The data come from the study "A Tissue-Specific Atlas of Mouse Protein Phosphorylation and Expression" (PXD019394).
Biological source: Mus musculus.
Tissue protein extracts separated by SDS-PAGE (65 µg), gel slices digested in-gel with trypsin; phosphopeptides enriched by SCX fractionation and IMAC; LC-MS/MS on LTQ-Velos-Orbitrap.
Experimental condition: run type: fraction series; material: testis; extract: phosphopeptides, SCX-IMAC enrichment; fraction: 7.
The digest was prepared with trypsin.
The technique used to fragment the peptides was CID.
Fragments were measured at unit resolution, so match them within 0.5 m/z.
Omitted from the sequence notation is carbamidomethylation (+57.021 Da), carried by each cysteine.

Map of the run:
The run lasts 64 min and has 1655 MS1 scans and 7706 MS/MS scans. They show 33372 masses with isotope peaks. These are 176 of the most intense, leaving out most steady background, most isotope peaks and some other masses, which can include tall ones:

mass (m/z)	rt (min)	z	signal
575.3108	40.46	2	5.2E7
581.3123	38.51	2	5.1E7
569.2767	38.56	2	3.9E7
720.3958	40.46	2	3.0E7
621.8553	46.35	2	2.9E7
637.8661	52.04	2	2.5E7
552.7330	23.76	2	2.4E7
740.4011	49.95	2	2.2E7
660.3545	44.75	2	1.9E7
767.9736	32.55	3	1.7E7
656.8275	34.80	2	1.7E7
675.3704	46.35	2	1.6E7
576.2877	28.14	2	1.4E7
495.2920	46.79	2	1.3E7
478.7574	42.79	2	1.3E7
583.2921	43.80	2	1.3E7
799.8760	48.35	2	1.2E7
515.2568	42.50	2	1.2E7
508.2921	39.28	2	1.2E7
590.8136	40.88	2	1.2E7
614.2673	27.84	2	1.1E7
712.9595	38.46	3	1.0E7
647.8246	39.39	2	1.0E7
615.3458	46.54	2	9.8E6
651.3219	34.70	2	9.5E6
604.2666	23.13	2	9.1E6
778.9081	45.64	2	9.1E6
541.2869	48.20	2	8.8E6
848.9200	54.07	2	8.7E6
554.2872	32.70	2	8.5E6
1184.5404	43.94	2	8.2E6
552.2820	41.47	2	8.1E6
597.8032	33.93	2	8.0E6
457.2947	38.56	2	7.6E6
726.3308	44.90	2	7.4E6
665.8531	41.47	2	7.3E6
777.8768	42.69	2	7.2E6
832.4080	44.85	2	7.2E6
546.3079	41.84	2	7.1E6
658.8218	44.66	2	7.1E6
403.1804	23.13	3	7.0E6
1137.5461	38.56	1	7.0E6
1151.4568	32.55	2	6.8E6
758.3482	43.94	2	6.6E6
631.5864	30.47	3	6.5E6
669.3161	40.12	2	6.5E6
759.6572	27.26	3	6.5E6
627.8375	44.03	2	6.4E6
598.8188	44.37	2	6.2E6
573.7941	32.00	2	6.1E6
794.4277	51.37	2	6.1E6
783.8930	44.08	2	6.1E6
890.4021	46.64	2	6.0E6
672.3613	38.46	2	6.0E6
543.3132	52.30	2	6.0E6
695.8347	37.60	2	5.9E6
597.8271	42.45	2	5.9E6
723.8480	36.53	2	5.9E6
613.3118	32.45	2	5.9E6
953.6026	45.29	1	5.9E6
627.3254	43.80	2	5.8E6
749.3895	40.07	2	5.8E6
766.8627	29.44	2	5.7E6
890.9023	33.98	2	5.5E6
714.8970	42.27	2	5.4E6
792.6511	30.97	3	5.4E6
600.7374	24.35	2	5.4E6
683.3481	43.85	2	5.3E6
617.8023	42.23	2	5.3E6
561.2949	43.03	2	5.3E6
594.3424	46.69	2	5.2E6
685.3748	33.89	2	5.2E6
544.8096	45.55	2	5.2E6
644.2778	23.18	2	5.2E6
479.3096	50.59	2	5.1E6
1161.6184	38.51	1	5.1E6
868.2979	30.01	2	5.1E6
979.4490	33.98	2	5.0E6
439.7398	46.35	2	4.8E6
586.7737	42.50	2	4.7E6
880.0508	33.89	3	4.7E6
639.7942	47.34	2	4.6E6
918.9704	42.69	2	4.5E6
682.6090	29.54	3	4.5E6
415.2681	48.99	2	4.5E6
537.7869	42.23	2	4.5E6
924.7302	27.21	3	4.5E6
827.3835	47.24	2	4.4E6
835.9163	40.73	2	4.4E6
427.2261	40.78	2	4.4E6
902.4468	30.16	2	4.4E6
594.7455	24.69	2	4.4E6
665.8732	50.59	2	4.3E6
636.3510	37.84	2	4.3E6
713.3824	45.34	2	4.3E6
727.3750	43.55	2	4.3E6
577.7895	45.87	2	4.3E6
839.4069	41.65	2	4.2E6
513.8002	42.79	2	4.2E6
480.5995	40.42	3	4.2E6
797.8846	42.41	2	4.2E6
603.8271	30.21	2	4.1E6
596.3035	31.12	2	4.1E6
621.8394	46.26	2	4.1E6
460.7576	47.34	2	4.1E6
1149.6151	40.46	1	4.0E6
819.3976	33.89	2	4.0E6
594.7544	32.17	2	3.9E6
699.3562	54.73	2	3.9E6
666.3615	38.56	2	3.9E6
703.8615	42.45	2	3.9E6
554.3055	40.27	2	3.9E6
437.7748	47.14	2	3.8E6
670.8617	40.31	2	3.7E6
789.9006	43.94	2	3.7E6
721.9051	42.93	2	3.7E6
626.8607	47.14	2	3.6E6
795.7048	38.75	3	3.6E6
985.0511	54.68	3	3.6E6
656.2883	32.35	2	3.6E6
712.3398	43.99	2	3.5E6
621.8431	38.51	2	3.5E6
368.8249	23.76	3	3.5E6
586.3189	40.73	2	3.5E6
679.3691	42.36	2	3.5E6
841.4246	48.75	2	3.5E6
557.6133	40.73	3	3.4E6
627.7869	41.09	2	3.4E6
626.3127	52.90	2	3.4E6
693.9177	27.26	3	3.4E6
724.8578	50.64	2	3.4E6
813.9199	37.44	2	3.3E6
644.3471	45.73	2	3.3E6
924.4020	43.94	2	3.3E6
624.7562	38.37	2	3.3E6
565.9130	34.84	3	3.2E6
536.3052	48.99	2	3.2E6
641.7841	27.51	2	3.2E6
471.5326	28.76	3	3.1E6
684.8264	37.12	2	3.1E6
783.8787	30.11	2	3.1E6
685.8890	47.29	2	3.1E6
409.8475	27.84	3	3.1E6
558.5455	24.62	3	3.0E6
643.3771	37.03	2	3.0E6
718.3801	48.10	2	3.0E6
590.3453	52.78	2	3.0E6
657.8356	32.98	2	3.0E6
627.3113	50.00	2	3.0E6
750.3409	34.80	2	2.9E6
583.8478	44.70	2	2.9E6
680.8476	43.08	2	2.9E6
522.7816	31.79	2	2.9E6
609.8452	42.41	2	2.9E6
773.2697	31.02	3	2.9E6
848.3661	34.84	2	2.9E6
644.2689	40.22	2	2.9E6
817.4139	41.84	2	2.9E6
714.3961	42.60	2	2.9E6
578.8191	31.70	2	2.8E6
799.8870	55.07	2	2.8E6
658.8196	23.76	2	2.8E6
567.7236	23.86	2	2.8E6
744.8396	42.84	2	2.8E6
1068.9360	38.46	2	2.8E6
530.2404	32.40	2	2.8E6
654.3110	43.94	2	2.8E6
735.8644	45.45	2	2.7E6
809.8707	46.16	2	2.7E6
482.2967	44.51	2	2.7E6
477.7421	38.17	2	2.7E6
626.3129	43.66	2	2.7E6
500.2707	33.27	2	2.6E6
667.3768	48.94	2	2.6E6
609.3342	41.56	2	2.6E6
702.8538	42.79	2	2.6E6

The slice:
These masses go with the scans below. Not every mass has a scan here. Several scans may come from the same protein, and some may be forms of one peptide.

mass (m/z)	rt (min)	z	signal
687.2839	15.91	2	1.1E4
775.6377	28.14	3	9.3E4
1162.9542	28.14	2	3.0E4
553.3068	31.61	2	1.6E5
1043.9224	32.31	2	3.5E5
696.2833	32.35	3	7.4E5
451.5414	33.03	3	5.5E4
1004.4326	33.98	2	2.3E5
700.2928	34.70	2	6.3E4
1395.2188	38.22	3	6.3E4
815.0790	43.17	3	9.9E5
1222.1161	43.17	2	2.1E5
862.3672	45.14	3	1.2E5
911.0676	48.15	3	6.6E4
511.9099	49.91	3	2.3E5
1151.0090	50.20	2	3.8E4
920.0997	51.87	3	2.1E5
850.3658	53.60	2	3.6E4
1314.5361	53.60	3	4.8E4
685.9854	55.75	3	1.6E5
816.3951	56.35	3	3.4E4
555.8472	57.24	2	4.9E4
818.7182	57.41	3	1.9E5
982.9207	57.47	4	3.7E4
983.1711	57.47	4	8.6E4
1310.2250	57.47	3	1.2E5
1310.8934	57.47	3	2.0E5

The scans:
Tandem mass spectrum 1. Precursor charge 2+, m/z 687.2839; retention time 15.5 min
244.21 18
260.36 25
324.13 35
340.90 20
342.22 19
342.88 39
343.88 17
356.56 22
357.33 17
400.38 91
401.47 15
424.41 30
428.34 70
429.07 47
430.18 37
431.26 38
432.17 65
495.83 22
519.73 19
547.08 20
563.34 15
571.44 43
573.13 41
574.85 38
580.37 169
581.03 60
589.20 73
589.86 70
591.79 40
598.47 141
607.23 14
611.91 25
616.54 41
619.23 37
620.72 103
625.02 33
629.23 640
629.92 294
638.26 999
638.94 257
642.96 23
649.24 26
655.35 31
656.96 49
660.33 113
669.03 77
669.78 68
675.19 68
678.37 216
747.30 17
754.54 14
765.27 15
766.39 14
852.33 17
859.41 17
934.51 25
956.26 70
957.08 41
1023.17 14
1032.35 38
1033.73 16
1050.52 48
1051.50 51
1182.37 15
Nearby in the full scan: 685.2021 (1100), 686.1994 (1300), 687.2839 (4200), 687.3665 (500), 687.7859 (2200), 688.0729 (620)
Putative peptide: RS(ph)PTSS(ph)PTPQR, 55% / RS(ph)PTSSPT(ph)PQR, 30% / RSPT(ph)SS(ph)PTPQR, 5%
Source protein: Dynamin-1 (Dnm1, P39053)
Annotation (best match): 400.38 [y3], 598.47 [y5], 1050.52 [y9], 324.13 [b2], 580.37 [y5-H2O], 754.54 [y7-H3PO4], 424.41 [b4-H3PO4], 638.26 [p-H3PO4++], 401.47 [y3 iso1]

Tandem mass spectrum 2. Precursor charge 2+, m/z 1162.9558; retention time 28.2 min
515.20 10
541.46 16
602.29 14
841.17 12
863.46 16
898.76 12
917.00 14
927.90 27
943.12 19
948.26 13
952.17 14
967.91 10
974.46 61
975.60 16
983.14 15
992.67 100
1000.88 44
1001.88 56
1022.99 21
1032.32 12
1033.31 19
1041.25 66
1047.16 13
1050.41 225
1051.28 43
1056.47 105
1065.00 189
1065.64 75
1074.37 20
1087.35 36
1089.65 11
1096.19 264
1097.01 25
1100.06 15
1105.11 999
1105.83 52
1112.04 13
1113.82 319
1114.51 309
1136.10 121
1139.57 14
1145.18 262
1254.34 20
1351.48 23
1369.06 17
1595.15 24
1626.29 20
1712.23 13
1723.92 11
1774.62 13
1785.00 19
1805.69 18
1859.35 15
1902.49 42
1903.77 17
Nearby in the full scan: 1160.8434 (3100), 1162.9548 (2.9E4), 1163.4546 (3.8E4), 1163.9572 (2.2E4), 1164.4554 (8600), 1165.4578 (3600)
Putative peptide: KPVSENS(ph)CS(ph)SDDEQSTGPIK, 45% / KPVS(ph)ENSCS(ph)SDDEQSTGPIK, 15% / KPVSENS(ph)CSS(ph)DDEQSTGPIK, 10% / KPVS(ph)ENS(ph)CSSDDEQSTGPIK, 10%
Source protein: Zinc finger, C3H1-type containing (Zfc3h1, B2RT41)
Annotation (best match): 974.46 [y9], 1000.88 [y17++], 1050.41 [y18++], 1351.48 [b11], 1902.49 [y17-H3PO4], 1001.88 [y18-H3PO4++], 1113.82 [p-H3PO4++], 975.60 [y9 iso1]

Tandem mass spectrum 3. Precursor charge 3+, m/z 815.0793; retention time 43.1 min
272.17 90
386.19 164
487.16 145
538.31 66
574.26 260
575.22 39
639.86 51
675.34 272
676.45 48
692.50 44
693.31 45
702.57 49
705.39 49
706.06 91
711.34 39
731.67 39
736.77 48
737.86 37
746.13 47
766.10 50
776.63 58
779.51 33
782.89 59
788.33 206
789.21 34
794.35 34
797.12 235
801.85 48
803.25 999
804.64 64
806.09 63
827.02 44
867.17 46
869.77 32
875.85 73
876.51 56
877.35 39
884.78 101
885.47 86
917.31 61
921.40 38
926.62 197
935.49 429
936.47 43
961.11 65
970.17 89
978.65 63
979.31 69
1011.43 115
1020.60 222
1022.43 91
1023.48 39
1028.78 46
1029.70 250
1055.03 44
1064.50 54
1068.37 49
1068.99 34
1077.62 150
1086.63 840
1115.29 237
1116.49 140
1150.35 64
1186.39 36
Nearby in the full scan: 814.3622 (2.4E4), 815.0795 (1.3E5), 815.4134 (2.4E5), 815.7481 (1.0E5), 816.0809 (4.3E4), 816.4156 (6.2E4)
Putative peptide: LTTTGQVTS(ph)PVKGASFITSTNPR, 85% / LTTTGQVT(ph)SPVKGASFITSTNPR, 10%
Source protein: DNA ligase 3 (Lig3, P97386)
Annotation (best match): 272.17 [y2], 386.19 [y3], 487.16 [y4], 574.26 [y5], 675.34 [y6], 788.33 [y7], 935.49 [y8], 1022.43 [y9], 639.86 [y12++], 921.40 [y17++], 1064.50 [y20++], 1115.29 [y21++], 884.78 [b17++], 1029.70 [b20++], 1086.63 [b21++], 706.06 [b15-H3PO4++], 779.51 [b16-H3PO4++], 926.62 [b18-H2O++], 970.17 [b19-H2O++], 1020.60 [b20-H2O++], 1077.62 [b21-H2O++], 575.22 [y5 iso1], 676.45 [y6 iso1], 789.21 [y7 iso1], 1023.48 [y9 iso1]

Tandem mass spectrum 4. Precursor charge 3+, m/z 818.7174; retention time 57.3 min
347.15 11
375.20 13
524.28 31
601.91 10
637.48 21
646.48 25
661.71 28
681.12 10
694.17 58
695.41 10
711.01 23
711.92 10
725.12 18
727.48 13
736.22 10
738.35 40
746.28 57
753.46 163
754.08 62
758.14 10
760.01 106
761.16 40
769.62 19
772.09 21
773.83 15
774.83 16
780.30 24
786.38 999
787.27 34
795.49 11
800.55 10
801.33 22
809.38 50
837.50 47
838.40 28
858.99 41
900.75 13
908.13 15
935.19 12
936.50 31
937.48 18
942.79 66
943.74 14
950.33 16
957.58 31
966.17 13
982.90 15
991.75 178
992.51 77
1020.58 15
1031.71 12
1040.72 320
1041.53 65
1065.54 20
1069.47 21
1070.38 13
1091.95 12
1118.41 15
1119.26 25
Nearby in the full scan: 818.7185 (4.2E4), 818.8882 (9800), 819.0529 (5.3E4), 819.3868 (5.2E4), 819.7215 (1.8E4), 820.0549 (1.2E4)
Putative peptide: AFGVPVRT(ph)YT(ph)HEVVTLWYR, 45% / AFGVPVRT(ph)Y(ph)THEVVTLWYR, 40% / AFGVPVRTY(ph)T(ph)HEVVTLWYR, 10%
Source protein: Cyclin-dependent kinase 2 (Cdk2, P97377)
Annotation (best match): 524.28 [y3], 637.48 [y4], 738.35 [y5], 837.50 [y6], 936.50 [y7], 1065.54 [y8], 1040.72 [y15++], 760.01 [b12++], 809.38 [b13++], 858.99 [b14++], 1069.47 [y17-H3PO4++], 646.48 [b11-H3PO4++], 711.01 [b12-H3PO4++], 991.75 [y15-H3PO4++ or y14++], 786.38 [p-H3PO4+++], 838.40 [y6 iso1], 937.48 [y7 iso1]

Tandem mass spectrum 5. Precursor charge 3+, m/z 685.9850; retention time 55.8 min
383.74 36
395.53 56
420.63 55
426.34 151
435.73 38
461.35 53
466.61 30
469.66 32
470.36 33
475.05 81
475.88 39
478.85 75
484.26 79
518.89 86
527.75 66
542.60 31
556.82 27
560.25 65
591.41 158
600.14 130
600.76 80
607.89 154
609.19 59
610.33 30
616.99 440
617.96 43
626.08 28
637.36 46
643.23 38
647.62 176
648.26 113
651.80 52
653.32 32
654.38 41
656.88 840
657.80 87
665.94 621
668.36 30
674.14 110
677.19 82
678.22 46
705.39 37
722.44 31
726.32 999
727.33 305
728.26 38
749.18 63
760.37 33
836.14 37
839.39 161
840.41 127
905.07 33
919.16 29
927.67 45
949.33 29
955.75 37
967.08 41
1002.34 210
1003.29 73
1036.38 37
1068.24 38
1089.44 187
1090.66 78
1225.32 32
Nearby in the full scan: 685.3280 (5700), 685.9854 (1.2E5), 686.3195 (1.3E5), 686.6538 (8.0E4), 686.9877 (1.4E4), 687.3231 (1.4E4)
Putative peptide: SDSRS(ph)PGSISYLPSFFTK, 60% / SDS(ph)RSPGSISYLPSFFTK, 20% / S(ph)DSRSPGSISYLPSFFTK, 15%
Source protein: Nuclear receptor corepressor 1 (Ncor1, Q60974)
Annotation (best match): 726.32 [y6], 839.39 [y7], 1002.34 [y8], 1089.44 [y9], 674.14 [y12++], 722.44 [y13++], 484.26 [b9++], 527.75 [b10++], 609.19 [b11++], 665.94 [b12++], 949.33 [b9-H2O], 475.05 [b9-H2O++], 478.85 [b10-H3PO4++], 518.89 [b10-H2O++], 560.25 [b11-H3PO4++], 600.14 [b11-H2O++], 616.99 [b12-H3PO4++], 656.88 [b12-H2O++ or y17+++], 727.33 [y6 iso1], 1003.29 [y8 iso1]

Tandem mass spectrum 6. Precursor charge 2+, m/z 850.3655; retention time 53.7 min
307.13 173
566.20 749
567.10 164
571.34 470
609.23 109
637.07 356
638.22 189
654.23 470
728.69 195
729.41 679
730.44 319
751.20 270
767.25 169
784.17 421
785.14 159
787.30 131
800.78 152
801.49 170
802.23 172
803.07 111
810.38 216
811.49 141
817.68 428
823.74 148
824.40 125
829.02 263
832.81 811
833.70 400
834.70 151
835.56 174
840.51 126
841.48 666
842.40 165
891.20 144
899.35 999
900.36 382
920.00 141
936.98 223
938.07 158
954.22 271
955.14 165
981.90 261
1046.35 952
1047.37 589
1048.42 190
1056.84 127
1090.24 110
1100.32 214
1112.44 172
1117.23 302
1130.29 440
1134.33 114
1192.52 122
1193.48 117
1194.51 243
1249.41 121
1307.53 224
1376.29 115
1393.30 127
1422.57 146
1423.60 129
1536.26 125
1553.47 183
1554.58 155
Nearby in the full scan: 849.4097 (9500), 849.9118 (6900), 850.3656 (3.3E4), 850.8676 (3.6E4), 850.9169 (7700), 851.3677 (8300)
Putative peptide: YNDNFFGLYCVCK, 99%
Source protein: Putative E3 ubiquitin-protein ligase UBR7 (Ubr7, Q8BU04)
Annotation: 307.13 [y2], 566.20 [y4], 729.41 [y5], 899.35 [y7], 1046.35 [y8], 1193.48 [y9], 1307.53 [y10], 1422.57 [y11], 654.23 [b5], 1134.33 [b9], 1553.47 [b12], 841.48 [p-H2O++], 567.10 [y4 iso1], 730.44 [y5 iso1], 900.36 [y7 iso1], 1047.37 [y8 iso1], 1423.60 [y11 iso1], 1554.58 [b12 iso1]

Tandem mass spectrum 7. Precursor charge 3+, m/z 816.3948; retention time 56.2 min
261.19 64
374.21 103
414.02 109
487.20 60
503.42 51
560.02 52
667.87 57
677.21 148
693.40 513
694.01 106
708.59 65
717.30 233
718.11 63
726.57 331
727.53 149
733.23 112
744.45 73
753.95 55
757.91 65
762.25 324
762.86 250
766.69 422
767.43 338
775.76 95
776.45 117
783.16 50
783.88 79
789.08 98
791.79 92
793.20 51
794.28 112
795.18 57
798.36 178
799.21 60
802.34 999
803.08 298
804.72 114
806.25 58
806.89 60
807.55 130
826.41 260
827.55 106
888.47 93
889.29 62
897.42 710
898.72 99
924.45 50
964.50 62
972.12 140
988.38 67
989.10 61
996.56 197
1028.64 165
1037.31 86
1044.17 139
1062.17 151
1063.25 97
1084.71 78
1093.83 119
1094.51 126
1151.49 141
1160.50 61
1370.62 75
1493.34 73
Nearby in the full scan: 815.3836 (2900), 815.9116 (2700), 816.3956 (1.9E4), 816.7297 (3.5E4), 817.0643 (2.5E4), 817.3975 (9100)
Putative peptide: KTWT(ph)FCGTPEYVAPEIILNK, 45% / KT(ph)WTFCGTPEYVAPEIILNK, 45% / KTWTFCGT(ph)PEYVAPEIILNK, 10%
Source protein: cGMP-dependent protein kinase 1 (Prkg1, P0C605)
Annotation (best match): 261.19 [y2], 374.21 [y3], 487.20 [y4], 826.41 [y7], 414.02 [y7++], 897.42 [y8], 996.56 [y9], 693.40 [y12++], 1160.50 [y19++], 1062.17 [b8], 775.76 [b12++], 924.45 [b15++], 1037.31 [b17++], 1094.51 [b18++], 806.25 [b6-H3PO4], 964.50 [b8-H3PO4], 677.21 [b11-H3PO4++], 717.30 [b11-H2O++], 766.69 [b12-H2O++], 762.25 [b13-H3PO4++], 802.34 [b13-H2O++], 972.12 [b16-H2O++], 988.38 [b17-H3PO4++], 1028.64 [b17-H2O++], 726.57 [b11++ or b12-H3PO4++], 783.88 [p-H3PO4+++], 827.55 [y7 iso1], 1063.25 [b8 iso1]

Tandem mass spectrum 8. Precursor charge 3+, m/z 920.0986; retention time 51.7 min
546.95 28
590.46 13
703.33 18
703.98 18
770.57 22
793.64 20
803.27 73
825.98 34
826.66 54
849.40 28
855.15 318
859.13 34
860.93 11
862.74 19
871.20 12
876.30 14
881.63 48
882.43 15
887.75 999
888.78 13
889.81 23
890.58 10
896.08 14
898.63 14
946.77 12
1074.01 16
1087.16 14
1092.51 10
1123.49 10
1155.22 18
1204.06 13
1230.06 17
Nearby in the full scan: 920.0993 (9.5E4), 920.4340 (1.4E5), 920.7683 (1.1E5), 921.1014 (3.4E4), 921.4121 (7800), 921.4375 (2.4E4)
Putative peptide: ALS(ph)YAS(ph)LDKEDLLSPINHNTLQR, 50% / ALS(ph)YASLDKEDLLS(ph)PINHNTLQR, 30% / ALS(ph)Y(ph)ASLDKEDLLSPINHNTLQR, 5%
Source protein: Rapamycin-insensitive companion of mTOR (Rictor, Q6QI06)
Annotation (best match): 546.95 [y9++], 803.27 [y20+++], 770.57 [y20-H3PO4+++], 887.75 [p-H3PO4+++]

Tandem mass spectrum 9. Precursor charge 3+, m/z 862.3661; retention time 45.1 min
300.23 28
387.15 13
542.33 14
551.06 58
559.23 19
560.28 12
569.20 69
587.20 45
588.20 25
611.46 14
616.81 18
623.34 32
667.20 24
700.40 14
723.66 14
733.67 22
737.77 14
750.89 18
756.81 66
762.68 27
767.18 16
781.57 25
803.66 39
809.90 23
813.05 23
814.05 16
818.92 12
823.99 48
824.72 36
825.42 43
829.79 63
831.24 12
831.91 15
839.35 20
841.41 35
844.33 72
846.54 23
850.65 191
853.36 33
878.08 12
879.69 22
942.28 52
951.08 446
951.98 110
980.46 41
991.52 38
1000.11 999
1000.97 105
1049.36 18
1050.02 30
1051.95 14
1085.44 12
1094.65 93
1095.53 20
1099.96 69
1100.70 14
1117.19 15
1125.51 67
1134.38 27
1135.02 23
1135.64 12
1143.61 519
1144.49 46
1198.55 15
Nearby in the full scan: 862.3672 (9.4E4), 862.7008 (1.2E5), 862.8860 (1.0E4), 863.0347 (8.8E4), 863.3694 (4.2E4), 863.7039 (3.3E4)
Putative peptide: IWSTVPT(ph)DEEDEMEEATNRPR, 85%
Source protein: Ribosome biogenesis protein WDR12 (Wdr12, Q9JJA4)
Annotation: 1000.11 [y16++], 1099.96 [y18++], 1143.61 [y19++], 300.23 [b2], 587.20 [b5], 980.46 [b8], 825.42 [y7-H2O], 1094.65 [y19-H3PO4++], 951.08 [y16-H3PO4++ or y15++]

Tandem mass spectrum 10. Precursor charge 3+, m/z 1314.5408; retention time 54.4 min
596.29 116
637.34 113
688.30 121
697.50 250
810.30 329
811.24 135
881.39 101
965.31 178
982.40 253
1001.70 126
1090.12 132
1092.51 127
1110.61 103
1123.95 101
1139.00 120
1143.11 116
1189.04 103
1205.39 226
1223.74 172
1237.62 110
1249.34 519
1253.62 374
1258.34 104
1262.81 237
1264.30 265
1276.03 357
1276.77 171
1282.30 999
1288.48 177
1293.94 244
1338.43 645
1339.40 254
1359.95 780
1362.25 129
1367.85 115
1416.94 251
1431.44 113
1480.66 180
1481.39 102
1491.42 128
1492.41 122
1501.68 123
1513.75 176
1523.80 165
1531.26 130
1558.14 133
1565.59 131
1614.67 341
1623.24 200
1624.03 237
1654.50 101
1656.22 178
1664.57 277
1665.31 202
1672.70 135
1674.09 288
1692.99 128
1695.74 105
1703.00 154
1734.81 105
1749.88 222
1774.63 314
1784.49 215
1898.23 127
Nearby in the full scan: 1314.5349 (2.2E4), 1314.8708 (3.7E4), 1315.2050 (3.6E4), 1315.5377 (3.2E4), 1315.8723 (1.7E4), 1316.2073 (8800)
Putative peptide: KGELMENDQDAMEYS(ph)S(ph)EEEEVDLQTALTGYQTK, 90% / KGELMENDQDAMEY(ph)SS(ph)EEEEVDLQTALTGYQTK, 5% / KGELMENDQDAMEY(ph)S(ph)SEEEEVDLQTALTGYQTK, 5%
Source protein: Probable ATP-dependent RNA helicase DDX46 (Ddx46, Q569Z5)
Annotation (best match): 596.29 [y5], 810.30 [y7], 881.39 [y8], 982.40 [y9], 1110.61 [y10], 1223.74 [y11], 1338.43 [y12], 1695.74 [y15], 688.30 [b6], 1491.42 [b13], 1654.50 [b14], 1123.95 [b18++], 1359.95 [b22++], 1416.94 [b23++], 1480.66 [b24++], 1531.26 [b25++], 1623.24 [b27++], 1674.09 [b28++], 965.31 [y9-NH3], 1092.51 [y10-H2O], 1253.62 [b21-H3PO4++], 1431.44 [b24-H3PO4++], 1664.57 [b28-H2O++], 1734.81 [b30-H3PO4++], 1774.63 [b30-H2O++], 1898.23 [b32++ or y32-H2O++], 1282.30 [p-H3PO4+++], 811.24 [y7 iso1], 1339.40 [y12 iso1], 1492.41 [b13 iso1]

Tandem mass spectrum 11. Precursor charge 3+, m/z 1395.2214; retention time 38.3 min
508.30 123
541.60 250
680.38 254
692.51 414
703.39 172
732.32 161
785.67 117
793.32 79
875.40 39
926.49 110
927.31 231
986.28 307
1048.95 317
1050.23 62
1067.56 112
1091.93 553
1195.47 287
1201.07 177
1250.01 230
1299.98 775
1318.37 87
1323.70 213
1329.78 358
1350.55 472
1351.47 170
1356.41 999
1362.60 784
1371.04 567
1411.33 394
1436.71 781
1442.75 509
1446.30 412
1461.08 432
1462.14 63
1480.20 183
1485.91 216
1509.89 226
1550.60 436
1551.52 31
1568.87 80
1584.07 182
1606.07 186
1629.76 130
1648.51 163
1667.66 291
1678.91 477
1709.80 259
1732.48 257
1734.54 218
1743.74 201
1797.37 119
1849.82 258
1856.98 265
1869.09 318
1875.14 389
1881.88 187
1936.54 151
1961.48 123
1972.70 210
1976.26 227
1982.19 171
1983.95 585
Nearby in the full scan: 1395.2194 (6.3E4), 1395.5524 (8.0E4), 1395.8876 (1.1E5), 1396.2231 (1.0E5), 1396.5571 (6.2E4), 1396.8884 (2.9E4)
Putative peptide: FTGYQTIQQQSSSETEGEGGNTADAS(ph)S(ph)EEEGDRVEDGK, 65% / FTGYQTIQQQSSSETEGEGGNT(ph)ADASS(ph)EEEGDRVEDGK, 5% / FTGYQTIQQQSSSETEGEGGNT(ph)ADAS(ph)SEEEGDRVEDGK, 5%
Source protein: Hepatoma-derived growth factor-related protein 3 (Hdgfl3, Q9JMG7), if the peptide is right
Annotation (best match): 703.39 [y6], 875.40 [y8], 1667.66 [y14], 927.31 [y16++], 1091.93 [y20++], 1299.98 [y24++], 1743.74 [y32++], 1067.56 [b9], 1195.47 [b10], 1869.09 [b34++], 1936.54 [y17-H2O], 1446.30 [y28-H3PO4++], 680.38 [b6-H2O], 1983.95 [b18-H2O], 1606.07 [b30-H3PO4++], 1982.19 [b36-H2O++ or b36-NH3++], 1362.60 [p-H3PO4+++]

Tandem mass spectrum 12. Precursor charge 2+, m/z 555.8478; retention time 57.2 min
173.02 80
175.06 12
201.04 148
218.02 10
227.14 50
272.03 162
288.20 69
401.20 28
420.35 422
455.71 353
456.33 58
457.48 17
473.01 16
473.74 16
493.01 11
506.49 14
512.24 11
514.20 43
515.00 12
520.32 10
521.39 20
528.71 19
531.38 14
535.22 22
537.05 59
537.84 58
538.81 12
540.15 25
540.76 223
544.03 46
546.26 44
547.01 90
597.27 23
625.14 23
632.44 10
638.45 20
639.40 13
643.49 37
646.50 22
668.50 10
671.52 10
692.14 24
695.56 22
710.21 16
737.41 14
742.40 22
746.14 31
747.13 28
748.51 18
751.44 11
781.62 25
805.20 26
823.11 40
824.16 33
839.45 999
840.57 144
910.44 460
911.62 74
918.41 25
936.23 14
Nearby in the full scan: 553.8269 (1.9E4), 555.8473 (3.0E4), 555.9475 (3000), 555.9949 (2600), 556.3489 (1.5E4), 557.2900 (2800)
Putative peptide: SLAPVELLLR, 99%
Source protein: Serine/threonine-protein kinase N1 (Pkn1, P70268)
Annotation: 288.20 [y2], 401.20 [y3], 514.20 [y4], 643.49 [y5], 742.40 [y6], 839.45 [y7], 420.35 [y7++], 910.44 [y8], 455.71 [y8++], 201.04 [b2], 272.03 [b3], 597.27 [b6], 918.41 [b9-H2O], 173.02 [a2], 547.01 [p-H2O++], 840.57 [y7 iso1], 911.62 [y8 iso1]

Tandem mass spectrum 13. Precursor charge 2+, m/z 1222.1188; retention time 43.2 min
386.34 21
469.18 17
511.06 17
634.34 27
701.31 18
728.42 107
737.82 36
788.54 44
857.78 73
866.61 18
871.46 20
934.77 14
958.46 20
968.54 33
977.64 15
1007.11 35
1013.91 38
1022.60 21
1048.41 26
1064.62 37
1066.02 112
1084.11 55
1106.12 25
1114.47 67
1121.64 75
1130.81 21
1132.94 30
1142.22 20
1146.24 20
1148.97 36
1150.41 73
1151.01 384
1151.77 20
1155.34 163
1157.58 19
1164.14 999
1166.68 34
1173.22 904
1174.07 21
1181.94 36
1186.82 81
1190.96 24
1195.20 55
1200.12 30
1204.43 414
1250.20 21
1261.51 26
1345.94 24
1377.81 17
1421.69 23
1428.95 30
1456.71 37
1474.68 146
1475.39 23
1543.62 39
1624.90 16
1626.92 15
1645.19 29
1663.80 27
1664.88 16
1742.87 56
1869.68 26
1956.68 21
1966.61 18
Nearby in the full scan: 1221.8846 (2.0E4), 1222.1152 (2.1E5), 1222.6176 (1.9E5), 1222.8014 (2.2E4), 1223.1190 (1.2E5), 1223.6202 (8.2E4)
Same neutral mass as scan 3, in a different charge state and at about the same time. Shared peaks include scan 3's y3, y7, y9 and y20++.
Putative peptide: LTTTGQVTS(ph)PVKGASFITSTNPR, 95%
Source protein: DNA ligase 3 (Lig3, P97386)
Annotation: 386.34 [y3], 788.54 [y7], 1022.60 [y9], 1150.41 [y11], 1474.68 [y14], 737.82 [y14++], 1742.87 [y16], 1013.91 [y19++], 1064.62 [y20++], 701.31 [b7], 1421.69 [b14], 1261.51 [y12-NH3], 1456.71 [y14-H2O], 1543.62 [y15-H3PO4], 1066.02 [y21-H3PO4++], 1106.12 [y21-H2O++], 871.46 [b9-H3PO4], 968.54 [b10-H3PO4], 1048.41 [b10-H2O], 1173.22 [p-H3PO4++]

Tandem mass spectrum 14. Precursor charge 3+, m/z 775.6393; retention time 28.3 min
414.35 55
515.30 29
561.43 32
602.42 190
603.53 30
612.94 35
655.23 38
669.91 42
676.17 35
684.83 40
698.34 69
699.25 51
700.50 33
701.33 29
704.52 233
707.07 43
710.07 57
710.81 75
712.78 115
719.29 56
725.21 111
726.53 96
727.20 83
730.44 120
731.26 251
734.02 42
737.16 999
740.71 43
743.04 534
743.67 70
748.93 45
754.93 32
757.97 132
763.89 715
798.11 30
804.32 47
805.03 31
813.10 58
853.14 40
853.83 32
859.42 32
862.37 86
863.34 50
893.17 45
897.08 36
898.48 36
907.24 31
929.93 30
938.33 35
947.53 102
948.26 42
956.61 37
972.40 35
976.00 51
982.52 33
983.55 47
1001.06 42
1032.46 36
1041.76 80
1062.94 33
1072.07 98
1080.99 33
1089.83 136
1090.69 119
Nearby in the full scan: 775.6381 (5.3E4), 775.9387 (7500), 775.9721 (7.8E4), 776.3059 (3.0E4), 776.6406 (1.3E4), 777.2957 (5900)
Putative peptide: KPVSENS(ph)CSS(ph)DDEQSTGPIK, 30% / KPVSENS(ph)CS(ph)SDDEQSTGPIK, 25% / KPVSENSCS(ph)S(ph)DDEQSTGPIK, 15% / KPVS(ph)ENSCSS(ph)DDEQSTGPIK, 10%
Source protein: Zinc finger, C3H1-type containing (Zfc3h1, B2RT41), if the peptide is right
Annotation (best match): 414.35 [y4], 515.30 [y5], 602.42 [y6], 730.44 [y7], 859.42 [y8], 982.52 [b8], 862.37 [b14++], 684.83 [b12-H3PO4++], 947.53 [b16-H2O++], 725.21 [b12-H2O++ or b12-NH3++], 743.04 [p-H3PO4+++], 603.53 [y6 iso1]

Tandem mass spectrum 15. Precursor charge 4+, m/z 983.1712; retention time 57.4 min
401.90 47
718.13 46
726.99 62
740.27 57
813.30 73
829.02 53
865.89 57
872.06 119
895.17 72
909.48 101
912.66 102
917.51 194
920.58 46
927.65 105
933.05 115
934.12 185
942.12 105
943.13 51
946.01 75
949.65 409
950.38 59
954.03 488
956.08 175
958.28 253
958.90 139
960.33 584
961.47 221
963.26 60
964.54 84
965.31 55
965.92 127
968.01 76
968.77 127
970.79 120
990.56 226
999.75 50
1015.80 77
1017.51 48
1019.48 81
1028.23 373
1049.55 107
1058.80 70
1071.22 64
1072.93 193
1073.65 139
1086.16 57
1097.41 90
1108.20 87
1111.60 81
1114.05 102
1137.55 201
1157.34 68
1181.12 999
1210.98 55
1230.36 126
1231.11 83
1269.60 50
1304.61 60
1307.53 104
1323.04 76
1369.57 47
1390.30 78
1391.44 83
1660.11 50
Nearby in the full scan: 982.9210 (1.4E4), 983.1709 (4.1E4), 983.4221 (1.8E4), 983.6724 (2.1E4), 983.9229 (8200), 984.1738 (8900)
Putative peptide: SQEDEEEISTS(ph)PGVSEFVSDAFDTCSLNQEDLRK picked at isotope +1, 70% / SQEDEEEIS(ph)TSPGVSEFVSDAFDTCSLNQEDLRK picked at isotope +1, 15% / SQEDEEEIST(ph)SPGVSEFVSDAFDTCSLNQEDLRK picked at isotope +1, 10%
Source protein: Synapse-associated protein 1 (Syap1, Q9D5V6)
Annotation (best match): 813.30 [y13++], 999.75 [y17++], 1072.93 [y18++], 1137.55 [y19++], 1181.12 [y20++], 1230.36 [y21++], 1307.53 [y23++], 1391.44 [y24++], 1028.23 [y27+++], 1071.22 [y28+++], 1157.34 [y30+++], 718.13 [b6], 960.33 [b8], 917.51 [b17-H3PO4++], 1019.48 [a9], 990.56 [y26+++ or y17-H2O++], 1108.20 [b20-H2O++ or y29-H2O+++], 958.90 [p-H3PO4++++], 961.47 [b8 iso1]

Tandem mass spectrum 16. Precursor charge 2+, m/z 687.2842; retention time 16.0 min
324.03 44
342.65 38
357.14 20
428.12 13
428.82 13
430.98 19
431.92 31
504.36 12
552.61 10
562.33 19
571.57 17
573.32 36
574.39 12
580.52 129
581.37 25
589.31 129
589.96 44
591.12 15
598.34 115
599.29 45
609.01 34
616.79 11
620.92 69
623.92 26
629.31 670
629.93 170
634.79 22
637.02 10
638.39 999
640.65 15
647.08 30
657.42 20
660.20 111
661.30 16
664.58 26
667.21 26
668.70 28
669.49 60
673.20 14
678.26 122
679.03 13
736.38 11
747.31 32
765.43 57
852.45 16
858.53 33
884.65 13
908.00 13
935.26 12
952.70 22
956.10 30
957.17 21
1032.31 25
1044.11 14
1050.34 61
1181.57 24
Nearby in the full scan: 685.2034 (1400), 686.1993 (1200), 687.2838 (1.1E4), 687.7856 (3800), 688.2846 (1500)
Putative peptide: RS(ph)PTSSPT(ph)PQR, 70% / RS(ph)PTSS(ph)PTPQR, 25%
Source protein: Dynamin-1 (Dnm1, P39053)
Annotation (best match): 1050.34 [y9], 324.03 [b2], 580.52 [y5-H3PO4], 660.20 [y5-H2O], 667.21 [y6-H3PO4], 747.31 [y6-H2O], 1032.31 [y9-H2O], 598.34 [b6-H3PO4], 1181.57 [b10-H2O], 638.39 [p-H3PO4++], 599.29 [b6-H3PO4 iso1]

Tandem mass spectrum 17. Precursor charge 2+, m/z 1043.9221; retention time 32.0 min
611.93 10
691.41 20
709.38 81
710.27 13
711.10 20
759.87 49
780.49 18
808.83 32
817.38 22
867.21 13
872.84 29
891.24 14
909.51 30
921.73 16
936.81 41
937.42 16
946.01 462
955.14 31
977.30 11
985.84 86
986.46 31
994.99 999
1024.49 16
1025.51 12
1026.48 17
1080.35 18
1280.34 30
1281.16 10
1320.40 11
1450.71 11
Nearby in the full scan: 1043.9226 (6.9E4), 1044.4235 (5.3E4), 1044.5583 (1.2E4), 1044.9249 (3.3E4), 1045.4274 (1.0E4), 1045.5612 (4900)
Putative peptide: LLEDS(ph)ES(ph)EDEAPPSRPR, 98%
Source protein: Splicing factor YJU2 (Yju2, Q9D6J3)
Annotation: 709.38 [y6], 780.49 [y7], 909.51 [y8], 808.83 [y13++], 691.41 [y6-H2O], 759.87 [y13-H3PO4++], 817.38 [y14-H3PO4++], 1080.35 [b9-H3PO4], 1280.34 [b11-H3PO4], 994.99 [p-H3PO4++], 710.27 [y6 iso1], 1281.16 [b11-H3PO4 iso1]

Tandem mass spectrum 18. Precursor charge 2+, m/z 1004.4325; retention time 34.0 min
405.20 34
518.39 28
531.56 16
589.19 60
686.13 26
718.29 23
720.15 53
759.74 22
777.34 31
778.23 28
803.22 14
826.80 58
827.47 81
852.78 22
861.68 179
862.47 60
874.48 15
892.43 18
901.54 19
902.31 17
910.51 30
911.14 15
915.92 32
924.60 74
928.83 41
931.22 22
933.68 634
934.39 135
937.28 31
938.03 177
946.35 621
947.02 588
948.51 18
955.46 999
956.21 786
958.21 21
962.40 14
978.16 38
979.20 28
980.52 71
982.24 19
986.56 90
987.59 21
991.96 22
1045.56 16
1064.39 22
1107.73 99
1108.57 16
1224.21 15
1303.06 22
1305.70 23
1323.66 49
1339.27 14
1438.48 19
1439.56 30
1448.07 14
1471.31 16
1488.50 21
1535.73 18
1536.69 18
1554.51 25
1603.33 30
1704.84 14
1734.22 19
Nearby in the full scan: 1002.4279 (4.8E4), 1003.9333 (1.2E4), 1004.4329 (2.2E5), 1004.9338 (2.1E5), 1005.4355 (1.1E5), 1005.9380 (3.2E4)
Putative peptide: STS(ph)VDDTDKSSSEAIMVR, 80% / S(ph)TSVDDTDKSSSEAIMVR, 15%
Source protein: Cordon-bleu protein-like 1 (Cobll1, Q3UMF0)
Annotation (best match): 405.20 [y3], 518.39 [y4], 589.19 [y5], 718.29 [y6], 892.43 [y8], 1107.73 [y10], 1323.66 [y12], 720.15 [y13++], 777.34 [y14++], 826.80 [y15++], 910.51 [y16++], 1305.70 [y12-H2O], 861.68 [y16-H3PO4++], 803.22 [b8-H3PO4], 931.22 [b9-H3PO4], 955.46 [p-H3PO4++], 1108.57 [y10 iso1]

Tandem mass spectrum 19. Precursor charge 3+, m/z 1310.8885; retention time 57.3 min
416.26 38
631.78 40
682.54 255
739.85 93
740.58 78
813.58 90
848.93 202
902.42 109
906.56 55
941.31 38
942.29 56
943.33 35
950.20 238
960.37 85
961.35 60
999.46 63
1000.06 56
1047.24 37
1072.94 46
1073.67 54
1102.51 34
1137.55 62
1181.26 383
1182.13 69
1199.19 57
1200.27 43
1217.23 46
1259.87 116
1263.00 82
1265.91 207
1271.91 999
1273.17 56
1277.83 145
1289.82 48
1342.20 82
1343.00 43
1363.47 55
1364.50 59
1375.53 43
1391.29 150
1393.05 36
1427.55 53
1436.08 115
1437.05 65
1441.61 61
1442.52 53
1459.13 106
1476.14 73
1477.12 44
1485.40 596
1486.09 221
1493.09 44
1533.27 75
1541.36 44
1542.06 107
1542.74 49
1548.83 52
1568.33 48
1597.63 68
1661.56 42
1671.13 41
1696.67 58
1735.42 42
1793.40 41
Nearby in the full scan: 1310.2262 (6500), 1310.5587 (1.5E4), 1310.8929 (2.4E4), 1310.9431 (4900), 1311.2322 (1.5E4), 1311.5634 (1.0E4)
Putative peptide: SQEDEEEISTS(ph)PGVSEFVSDAFDTCSLNQEDLRK picked at isotope +2, 90% / SQ(deam)EDEEEISTS(ph)PGVSEFVSDAFDTCSLNQEDLRK picked at isotope +1, 5%
Source protein: Synapse-associated protein 1 (Syap1, Q9D5V6)
Annotation (best match): 416.26 [y3], 902.42 [y7], 1102.51 [y9], 631.78 [y10++], 1363.47 [y11], 682.54 [y11++], 739.85 [y12++], 813.58 [y13++], 1696.67 [y14], 848.93 [y14++], 906.56 [y15++], 950.20 [y16++], 999.46 [y17++], 1072.94 [y18++], 1137.55 [y19++], 1181.26 [y20++], 1391.29 [y24++], 1485.40 [y26++], 1542.06 [y27++], 1735.42 [y30++], 960.37 [b8], 1047.24 [b9], 1342.20 [y24-H3PO4++], 1436.08 [y26-H3PO4++], 1476.14 [y26-H2O++], 942.29 [b8-H2O], 1277.83 [p-H3PO4+++], 961.35 [b8 iso1]

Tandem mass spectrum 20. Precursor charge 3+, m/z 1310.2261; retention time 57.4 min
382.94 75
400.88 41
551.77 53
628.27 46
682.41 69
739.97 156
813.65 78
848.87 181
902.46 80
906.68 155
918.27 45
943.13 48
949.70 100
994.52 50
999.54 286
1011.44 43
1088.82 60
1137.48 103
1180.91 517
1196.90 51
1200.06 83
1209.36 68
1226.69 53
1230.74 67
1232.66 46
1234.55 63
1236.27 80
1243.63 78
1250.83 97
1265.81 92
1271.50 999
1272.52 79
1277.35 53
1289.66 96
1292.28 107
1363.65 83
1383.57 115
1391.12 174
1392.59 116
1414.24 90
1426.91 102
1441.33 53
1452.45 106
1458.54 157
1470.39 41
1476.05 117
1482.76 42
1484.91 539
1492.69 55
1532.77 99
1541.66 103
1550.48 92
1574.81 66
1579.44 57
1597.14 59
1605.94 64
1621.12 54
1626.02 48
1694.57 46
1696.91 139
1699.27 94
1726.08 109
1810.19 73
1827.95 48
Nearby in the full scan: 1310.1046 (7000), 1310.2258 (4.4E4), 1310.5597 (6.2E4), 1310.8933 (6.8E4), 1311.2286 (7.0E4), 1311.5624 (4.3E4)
Putative peptide: SQEDEEEISTS(ph)PGVSEFVSDAFDTCSLNQEDLRK, 95%
Source protein: Synapse-associated protein 1 (Syap1, Q9D5V6)
Annotation: 902.46 [y7], 551.77 [y9++], 1363.65 [y11], 682.41 [y11++], 739.97 [y12++], 813.65 [y13++], 1696.91 [y14], 848.87 [y14++], 906.68 [y15++], 999.54 [y17++], 1137.48 [y19++], 1180.91 [y20++], 1230.74 [y21++], 1391.12 [y24++], 1484.91 [y26++], 1541.66 [y27++], 1414.24 [b25++], 1392.59 [y25-H3PO4++], 1476.05 [y26-H2O++], 1492.69 [y27-H3PO4++], 1532.77 [y27-H2O++], 1452.45 [b13-NH3], 1550.48 [b14-H2O], 1234.55 [b23-H3PO4++]

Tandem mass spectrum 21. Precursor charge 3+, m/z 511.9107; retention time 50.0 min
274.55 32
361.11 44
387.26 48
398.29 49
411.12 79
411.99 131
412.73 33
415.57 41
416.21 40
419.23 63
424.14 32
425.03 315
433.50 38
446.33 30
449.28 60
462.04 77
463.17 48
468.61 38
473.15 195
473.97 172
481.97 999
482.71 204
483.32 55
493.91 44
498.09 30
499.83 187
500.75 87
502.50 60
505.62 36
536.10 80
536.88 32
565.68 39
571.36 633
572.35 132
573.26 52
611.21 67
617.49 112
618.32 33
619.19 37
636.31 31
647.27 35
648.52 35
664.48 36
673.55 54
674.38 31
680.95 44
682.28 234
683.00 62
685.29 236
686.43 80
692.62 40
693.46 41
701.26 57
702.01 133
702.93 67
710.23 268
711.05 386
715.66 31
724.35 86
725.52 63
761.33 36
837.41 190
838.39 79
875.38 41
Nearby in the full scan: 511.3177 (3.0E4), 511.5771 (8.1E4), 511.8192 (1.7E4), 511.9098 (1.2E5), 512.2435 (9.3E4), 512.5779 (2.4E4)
Putative peptide: no confident match

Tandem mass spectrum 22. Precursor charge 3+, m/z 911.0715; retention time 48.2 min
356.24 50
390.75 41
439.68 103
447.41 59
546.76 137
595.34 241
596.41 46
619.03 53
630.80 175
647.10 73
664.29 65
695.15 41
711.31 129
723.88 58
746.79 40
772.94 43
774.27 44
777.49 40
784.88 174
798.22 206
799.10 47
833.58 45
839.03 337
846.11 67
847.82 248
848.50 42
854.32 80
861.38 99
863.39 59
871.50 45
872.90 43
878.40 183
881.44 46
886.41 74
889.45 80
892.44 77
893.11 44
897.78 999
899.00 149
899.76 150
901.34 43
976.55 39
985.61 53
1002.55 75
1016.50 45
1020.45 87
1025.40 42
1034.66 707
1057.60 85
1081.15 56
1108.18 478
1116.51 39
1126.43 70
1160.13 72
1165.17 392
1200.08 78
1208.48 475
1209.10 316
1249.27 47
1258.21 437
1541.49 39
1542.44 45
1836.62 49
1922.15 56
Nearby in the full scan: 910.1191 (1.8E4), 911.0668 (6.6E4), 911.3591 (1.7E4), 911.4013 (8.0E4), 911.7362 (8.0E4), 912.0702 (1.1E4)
Putative peptide: TDVSNFDEEFTGEAPTLS(ph)PPRDAR, 99%
Source protein: Serine/threonine-protein kinase N1 (Pkn1, P70268)
Annotation: 711.31 [y6], 356.24 [y6++], 878.40 [y7], 439.68 [y7++], 595.34 [y10++], 630.80 [y11++], 723.88 [y13++], 774.27 [y14++], 847.82 [y15++], 1034.66 [y18++], 1165.17 [y20++], 1208.48 [y21++], 1258.21 [y22++], 664.29 [b6], 1542.44 [b14], 861.38 [y7-NH3], 390.75 [y7-H3PO4++], 447.41 [y8-H3PO4++], 863.39 [y16-H3PO4++], 985.61 [y18-H3PO4++], 1025.40 [y18-H2O++], 1020.45 [b9-NH3], 546.76 [y9++ or y10-H3PO4++], 839.03 [y22+++ or y15-H2O++], 1108.18 [y19++ or b20++]

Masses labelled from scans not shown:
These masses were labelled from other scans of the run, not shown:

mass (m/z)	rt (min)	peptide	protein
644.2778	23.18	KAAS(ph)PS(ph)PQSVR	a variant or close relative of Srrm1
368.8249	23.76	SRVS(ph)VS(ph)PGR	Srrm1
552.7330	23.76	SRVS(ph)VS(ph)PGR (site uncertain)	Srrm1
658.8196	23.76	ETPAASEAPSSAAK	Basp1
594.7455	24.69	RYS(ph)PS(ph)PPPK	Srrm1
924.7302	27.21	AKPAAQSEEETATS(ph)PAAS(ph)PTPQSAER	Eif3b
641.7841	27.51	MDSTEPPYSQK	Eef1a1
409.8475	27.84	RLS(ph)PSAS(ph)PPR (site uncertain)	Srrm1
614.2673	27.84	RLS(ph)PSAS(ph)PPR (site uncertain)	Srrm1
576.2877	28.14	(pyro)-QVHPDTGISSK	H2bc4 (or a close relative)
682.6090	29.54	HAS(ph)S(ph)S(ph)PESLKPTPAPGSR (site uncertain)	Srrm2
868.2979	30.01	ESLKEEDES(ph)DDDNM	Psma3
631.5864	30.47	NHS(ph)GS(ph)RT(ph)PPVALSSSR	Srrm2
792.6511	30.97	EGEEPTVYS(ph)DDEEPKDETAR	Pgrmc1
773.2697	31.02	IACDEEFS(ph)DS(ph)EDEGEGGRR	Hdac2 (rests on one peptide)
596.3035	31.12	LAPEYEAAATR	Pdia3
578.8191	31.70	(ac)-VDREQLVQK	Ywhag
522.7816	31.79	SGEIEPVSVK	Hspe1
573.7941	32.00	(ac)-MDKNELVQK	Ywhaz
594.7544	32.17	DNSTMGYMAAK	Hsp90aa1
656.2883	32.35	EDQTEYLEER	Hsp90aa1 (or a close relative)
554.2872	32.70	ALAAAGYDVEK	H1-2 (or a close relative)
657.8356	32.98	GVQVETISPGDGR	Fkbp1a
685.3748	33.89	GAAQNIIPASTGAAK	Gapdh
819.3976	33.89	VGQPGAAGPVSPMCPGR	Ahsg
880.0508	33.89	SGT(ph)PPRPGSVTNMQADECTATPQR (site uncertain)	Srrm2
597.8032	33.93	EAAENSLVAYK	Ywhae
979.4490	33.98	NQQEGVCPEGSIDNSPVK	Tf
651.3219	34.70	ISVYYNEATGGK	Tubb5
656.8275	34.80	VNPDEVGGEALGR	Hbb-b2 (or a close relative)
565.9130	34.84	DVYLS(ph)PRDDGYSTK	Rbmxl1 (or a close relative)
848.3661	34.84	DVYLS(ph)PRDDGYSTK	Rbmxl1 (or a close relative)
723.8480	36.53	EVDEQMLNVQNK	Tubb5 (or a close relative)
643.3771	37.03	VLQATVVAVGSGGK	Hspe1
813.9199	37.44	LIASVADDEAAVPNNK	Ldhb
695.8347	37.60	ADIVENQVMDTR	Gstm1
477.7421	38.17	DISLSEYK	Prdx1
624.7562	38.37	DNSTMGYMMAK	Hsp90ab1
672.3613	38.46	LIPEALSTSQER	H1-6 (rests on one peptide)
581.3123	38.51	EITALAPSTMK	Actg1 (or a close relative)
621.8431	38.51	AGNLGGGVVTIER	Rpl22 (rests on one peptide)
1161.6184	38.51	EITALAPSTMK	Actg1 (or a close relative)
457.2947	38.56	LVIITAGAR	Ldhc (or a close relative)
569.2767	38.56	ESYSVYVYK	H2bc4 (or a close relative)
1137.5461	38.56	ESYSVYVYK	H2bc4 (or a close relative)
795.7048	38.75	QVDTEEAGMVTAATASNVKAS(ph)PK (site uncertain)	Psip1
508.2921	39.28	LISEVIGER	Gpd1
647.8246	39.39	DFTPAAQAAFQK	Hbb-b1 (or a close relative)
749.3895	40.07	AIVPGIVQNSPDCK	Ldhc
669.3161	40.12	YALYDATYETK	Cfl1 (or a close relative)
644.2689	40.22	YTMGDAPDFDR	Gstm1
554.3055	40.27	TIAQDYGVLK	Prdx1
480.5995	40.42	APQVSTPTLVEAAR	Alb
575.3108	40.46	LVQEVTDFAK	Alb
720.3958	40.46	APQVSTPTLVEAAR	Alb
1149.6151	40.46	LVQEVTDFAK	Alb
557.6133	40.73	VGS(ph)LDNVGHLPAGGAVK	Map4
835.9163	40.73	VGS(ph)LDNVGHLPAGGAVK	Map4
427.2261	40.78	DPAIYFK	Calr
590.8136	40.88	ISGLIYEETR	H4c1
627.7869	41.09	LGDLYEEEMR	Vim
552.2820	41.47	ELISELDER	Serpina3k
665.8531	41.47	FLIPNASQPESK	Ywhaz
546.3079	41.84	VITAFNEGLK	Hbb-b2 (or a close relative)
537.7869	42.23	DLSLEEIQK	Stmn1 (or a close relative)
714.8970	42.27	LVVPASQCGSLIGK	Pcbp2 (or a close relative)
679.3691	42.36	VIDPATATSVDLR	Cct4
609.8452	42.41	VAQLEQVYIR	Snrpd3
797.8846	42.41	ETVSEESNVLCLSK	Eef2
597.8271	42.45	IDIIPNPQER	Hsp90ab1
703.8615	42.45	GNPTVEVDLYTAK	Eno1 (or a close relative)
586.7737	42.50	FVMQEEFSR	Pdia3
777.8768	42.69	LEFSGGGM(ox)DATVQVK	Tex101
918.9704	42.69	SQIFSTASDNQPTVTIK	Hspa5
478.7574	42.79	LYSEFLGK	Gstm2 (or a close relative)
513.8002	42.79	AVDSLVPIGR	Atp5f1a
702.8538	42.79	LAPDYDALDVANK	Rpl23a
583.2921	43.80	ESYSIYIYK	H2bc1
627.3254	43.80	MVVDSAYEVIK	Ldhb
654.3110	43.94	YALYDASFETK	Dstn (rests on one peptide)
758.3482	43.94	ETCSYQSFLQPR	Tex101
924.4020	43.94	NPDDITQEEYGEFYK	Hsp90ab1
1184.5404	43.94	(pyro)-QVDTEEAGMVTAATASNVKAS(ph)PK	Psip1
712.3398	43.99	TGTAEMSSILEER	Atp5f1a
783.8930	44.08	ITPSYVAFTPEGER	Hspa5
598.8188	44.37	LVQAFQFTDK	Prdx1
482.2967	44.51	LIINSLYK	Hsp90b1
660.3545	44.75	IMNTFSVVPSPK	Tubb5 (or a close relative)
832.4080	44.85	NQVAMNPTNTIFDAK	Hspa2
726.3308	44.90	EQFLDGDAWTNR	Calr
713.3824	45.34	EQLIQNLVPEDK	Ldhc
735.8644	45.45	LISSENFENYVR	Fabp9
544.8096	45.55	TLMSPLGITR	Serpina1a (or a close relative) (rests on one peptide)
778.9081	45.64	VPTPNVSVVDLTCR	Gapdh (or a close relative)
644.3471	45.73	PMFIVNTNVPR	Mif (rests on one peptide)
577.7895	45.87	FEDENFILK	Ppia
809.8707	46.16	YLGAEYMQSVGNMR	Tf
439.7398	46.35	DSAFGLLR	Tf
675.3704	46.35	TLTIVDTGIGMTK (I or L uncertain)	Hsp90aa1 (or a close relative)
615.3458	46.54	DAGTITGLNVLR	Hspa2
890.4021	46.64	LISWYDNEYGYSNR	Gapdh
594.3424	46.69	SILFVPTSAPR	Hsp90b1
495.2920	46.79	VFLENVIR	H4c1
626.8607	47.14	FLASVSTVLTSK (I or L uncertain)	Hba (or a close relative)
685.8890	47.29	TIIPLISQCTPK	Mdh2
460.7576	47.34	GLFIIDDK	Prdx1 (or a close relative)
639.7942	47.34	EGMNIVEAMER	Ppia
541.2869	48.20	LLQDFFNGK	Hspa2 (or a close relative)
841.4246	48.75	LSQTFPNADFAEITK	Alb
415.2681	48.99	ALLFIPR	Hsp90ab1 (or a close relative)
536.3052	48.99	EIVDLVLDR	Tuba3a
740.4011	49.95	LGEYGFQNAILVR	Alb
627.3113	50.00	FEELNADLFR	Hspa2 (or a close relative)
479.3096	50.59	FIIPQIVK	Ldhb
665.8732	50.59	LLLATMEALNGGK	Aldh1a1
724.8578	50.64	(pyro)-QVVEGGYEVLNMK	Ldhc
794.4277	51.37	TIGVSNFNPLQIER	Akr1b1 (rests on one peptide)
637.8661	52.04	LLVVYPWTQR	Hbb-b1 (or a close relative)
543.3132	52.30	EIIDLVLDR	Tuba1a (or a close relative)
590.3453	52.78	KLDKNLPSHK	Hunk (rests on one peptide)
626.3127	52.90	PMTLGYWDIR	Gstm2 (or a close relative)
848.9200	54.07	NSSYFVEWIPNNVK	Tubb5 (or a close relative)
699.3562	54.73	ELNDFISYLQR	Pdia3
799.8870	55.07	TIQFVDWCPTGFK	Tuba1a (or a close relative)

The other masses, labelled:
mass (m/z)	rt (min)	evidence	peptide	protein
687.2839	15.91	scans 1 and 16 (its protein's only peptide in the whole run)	RS(ph)PTSSPT(ph)PQR (site uncertain)	Dnm1 (rests on one peptide)
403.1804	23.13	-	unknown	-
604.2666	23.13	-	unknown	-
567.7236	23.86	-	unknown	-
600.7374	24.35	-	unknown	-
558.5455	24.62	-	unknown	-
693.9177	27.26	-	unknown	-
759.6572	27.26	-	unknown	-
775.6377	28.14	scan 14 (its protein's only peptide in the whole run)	KPVSENS(ph)CSS(ph)DDEQSTGPIK (only a guess)	Zfc3h1, if the peptide is right (rests on one peptide)
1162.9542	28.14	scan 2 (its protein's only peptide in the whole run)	KPVSENS(ph)CS(ph)SDDEQSTGPIK (site uncertain)	Zfc3h1 (rests on one peptide)
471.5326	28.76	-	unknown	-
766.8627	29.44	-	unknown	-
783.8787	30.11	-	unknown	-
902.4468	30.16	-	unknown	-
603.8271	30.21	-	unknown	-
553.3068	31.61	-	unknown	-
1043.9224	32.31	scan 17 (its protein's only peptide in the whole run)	LLEDS(ph)ES(ph)EDEAPPSRPR	Yju2 (rests on one peptide)
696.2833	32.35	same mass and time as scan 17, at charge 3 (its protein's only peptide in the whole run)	LLEDS(ph)ES(ph)EDEAPPSRPR	Yju2 (rests on one peptide)
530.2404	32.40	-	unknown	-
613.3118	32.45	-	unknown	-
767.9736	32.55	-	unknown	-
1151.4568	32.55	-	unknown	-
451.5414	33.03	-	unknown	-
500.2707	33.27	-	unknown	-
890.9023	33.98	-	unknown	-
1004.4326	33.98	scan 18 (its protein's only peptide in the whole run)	STS(ph)VDDTDKSSSEAIMVR (site uncertain)	Cobll1 (rests on one peptide)
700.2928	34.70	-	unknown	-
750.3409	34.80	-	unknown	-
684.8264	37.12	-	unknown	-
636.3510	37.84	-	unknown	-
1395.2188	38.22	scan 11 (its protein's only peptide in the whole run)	FTGYQTIQQQSSSETEGEGGNTADAS(ph)S(ph)EEEGDRVEDGK (uncertain)	Hdgfl3, if the peptide is right (rests on one peptide)
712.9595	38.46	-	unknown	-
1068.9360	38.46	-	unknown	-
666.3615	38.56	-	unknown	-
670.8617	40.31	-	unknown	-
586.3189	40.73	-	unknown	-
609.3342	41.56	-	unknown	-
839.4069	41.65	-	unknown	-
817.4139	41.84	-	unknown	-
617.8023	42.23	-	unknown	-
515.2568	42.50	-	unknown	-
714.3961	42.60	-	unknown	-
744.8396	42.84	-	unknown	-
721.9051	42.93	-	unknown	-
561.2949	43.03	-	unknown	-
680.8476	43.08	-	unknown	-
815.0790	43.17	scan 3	LTTTGQVTS(ph)PVKGASFITSTNPR (site uncertain)	Lig3
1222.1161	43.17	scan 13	LTTTGQVTS(ph)PVKGASFITSTNPR	Lig3
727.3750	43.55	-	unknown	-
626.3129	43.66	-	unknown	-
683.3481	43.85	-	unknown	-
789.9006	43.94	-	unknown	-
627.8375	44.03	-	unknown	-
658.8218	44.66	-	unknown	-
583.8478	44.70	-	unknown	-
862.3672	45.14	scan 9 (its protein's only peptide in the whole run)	IWSTVPT(ph)DEEDEMEEATNRPR	Wdr12 (rests on one peptide)
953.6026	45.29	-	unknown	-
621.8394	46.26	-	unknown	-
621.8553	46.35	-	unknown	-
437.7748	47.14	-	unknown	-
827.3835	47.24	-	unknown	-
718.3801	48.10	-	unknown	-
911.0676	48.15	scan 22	TDVSNFDEEFTGEAPTLS(ph)PPRDAR	Pkn1
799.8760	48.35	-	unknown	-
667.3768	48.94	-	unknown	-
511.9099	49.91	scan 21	unknown	-
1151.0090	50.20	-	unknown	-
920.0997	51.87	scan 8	ALS(ph)YAS(ph)LDKEDLLSPINHNTLQR (site uncertain)	Rictor
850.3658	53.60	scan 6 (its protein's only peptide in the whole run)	YNDNFFGLYCVCK	Ubr7 (rests on one peptide)
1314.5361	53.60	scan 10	KGELMENDQDAMEYS(ph)S(ph)EEEEVDLQTALTGYQTK (site uncertain)	Ddx46
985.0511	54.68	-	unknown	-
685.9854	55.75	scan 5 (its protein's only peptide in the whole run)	SDSRS(ph)PGSISYLPSFFTK (site uncertain)	Ncor1 (rests on one peptide)
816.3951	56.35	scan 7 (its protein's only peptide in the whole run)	KTWT(ph)FCGTPEYVAPEIILNK (site uncertain)	Prkg1 (rests on one peptide)
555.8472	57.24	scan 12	SLAPVELLLR	Pkn1
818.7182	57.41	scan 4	AFGVPVRT(ph)YT(ph)HEVVTLWYR (site uncertain)	Cdk2
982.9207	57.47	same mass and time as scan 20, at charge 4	SQEDEEEISTS(ph)PGVSEFVSDAFDTCSLNQEDLRK	Syap1
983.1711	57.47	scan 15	SQEDEEEISTS(ph)PGVSEFVSDAFDTCSLNQEDLRK picked at isotope +1 (site uncertain)	Syap1
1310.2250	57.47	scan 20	SQEDEEEISTS(ph)PGVSEFVSDAFDTCSLNQEDLRK	Syap1
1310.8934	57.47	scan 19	SQEDEEEISTS(ph)PGVSEFVSDAFDTCSLNQEDLRK picked at isotope +2	Syap1

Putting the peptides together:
- Scans 12 and 22: 2 peptides of Serine/threonine-protein kinase N1 (Pkn1, P70268). These scans cover residues 69-78 and 903-926 of its 946 residues.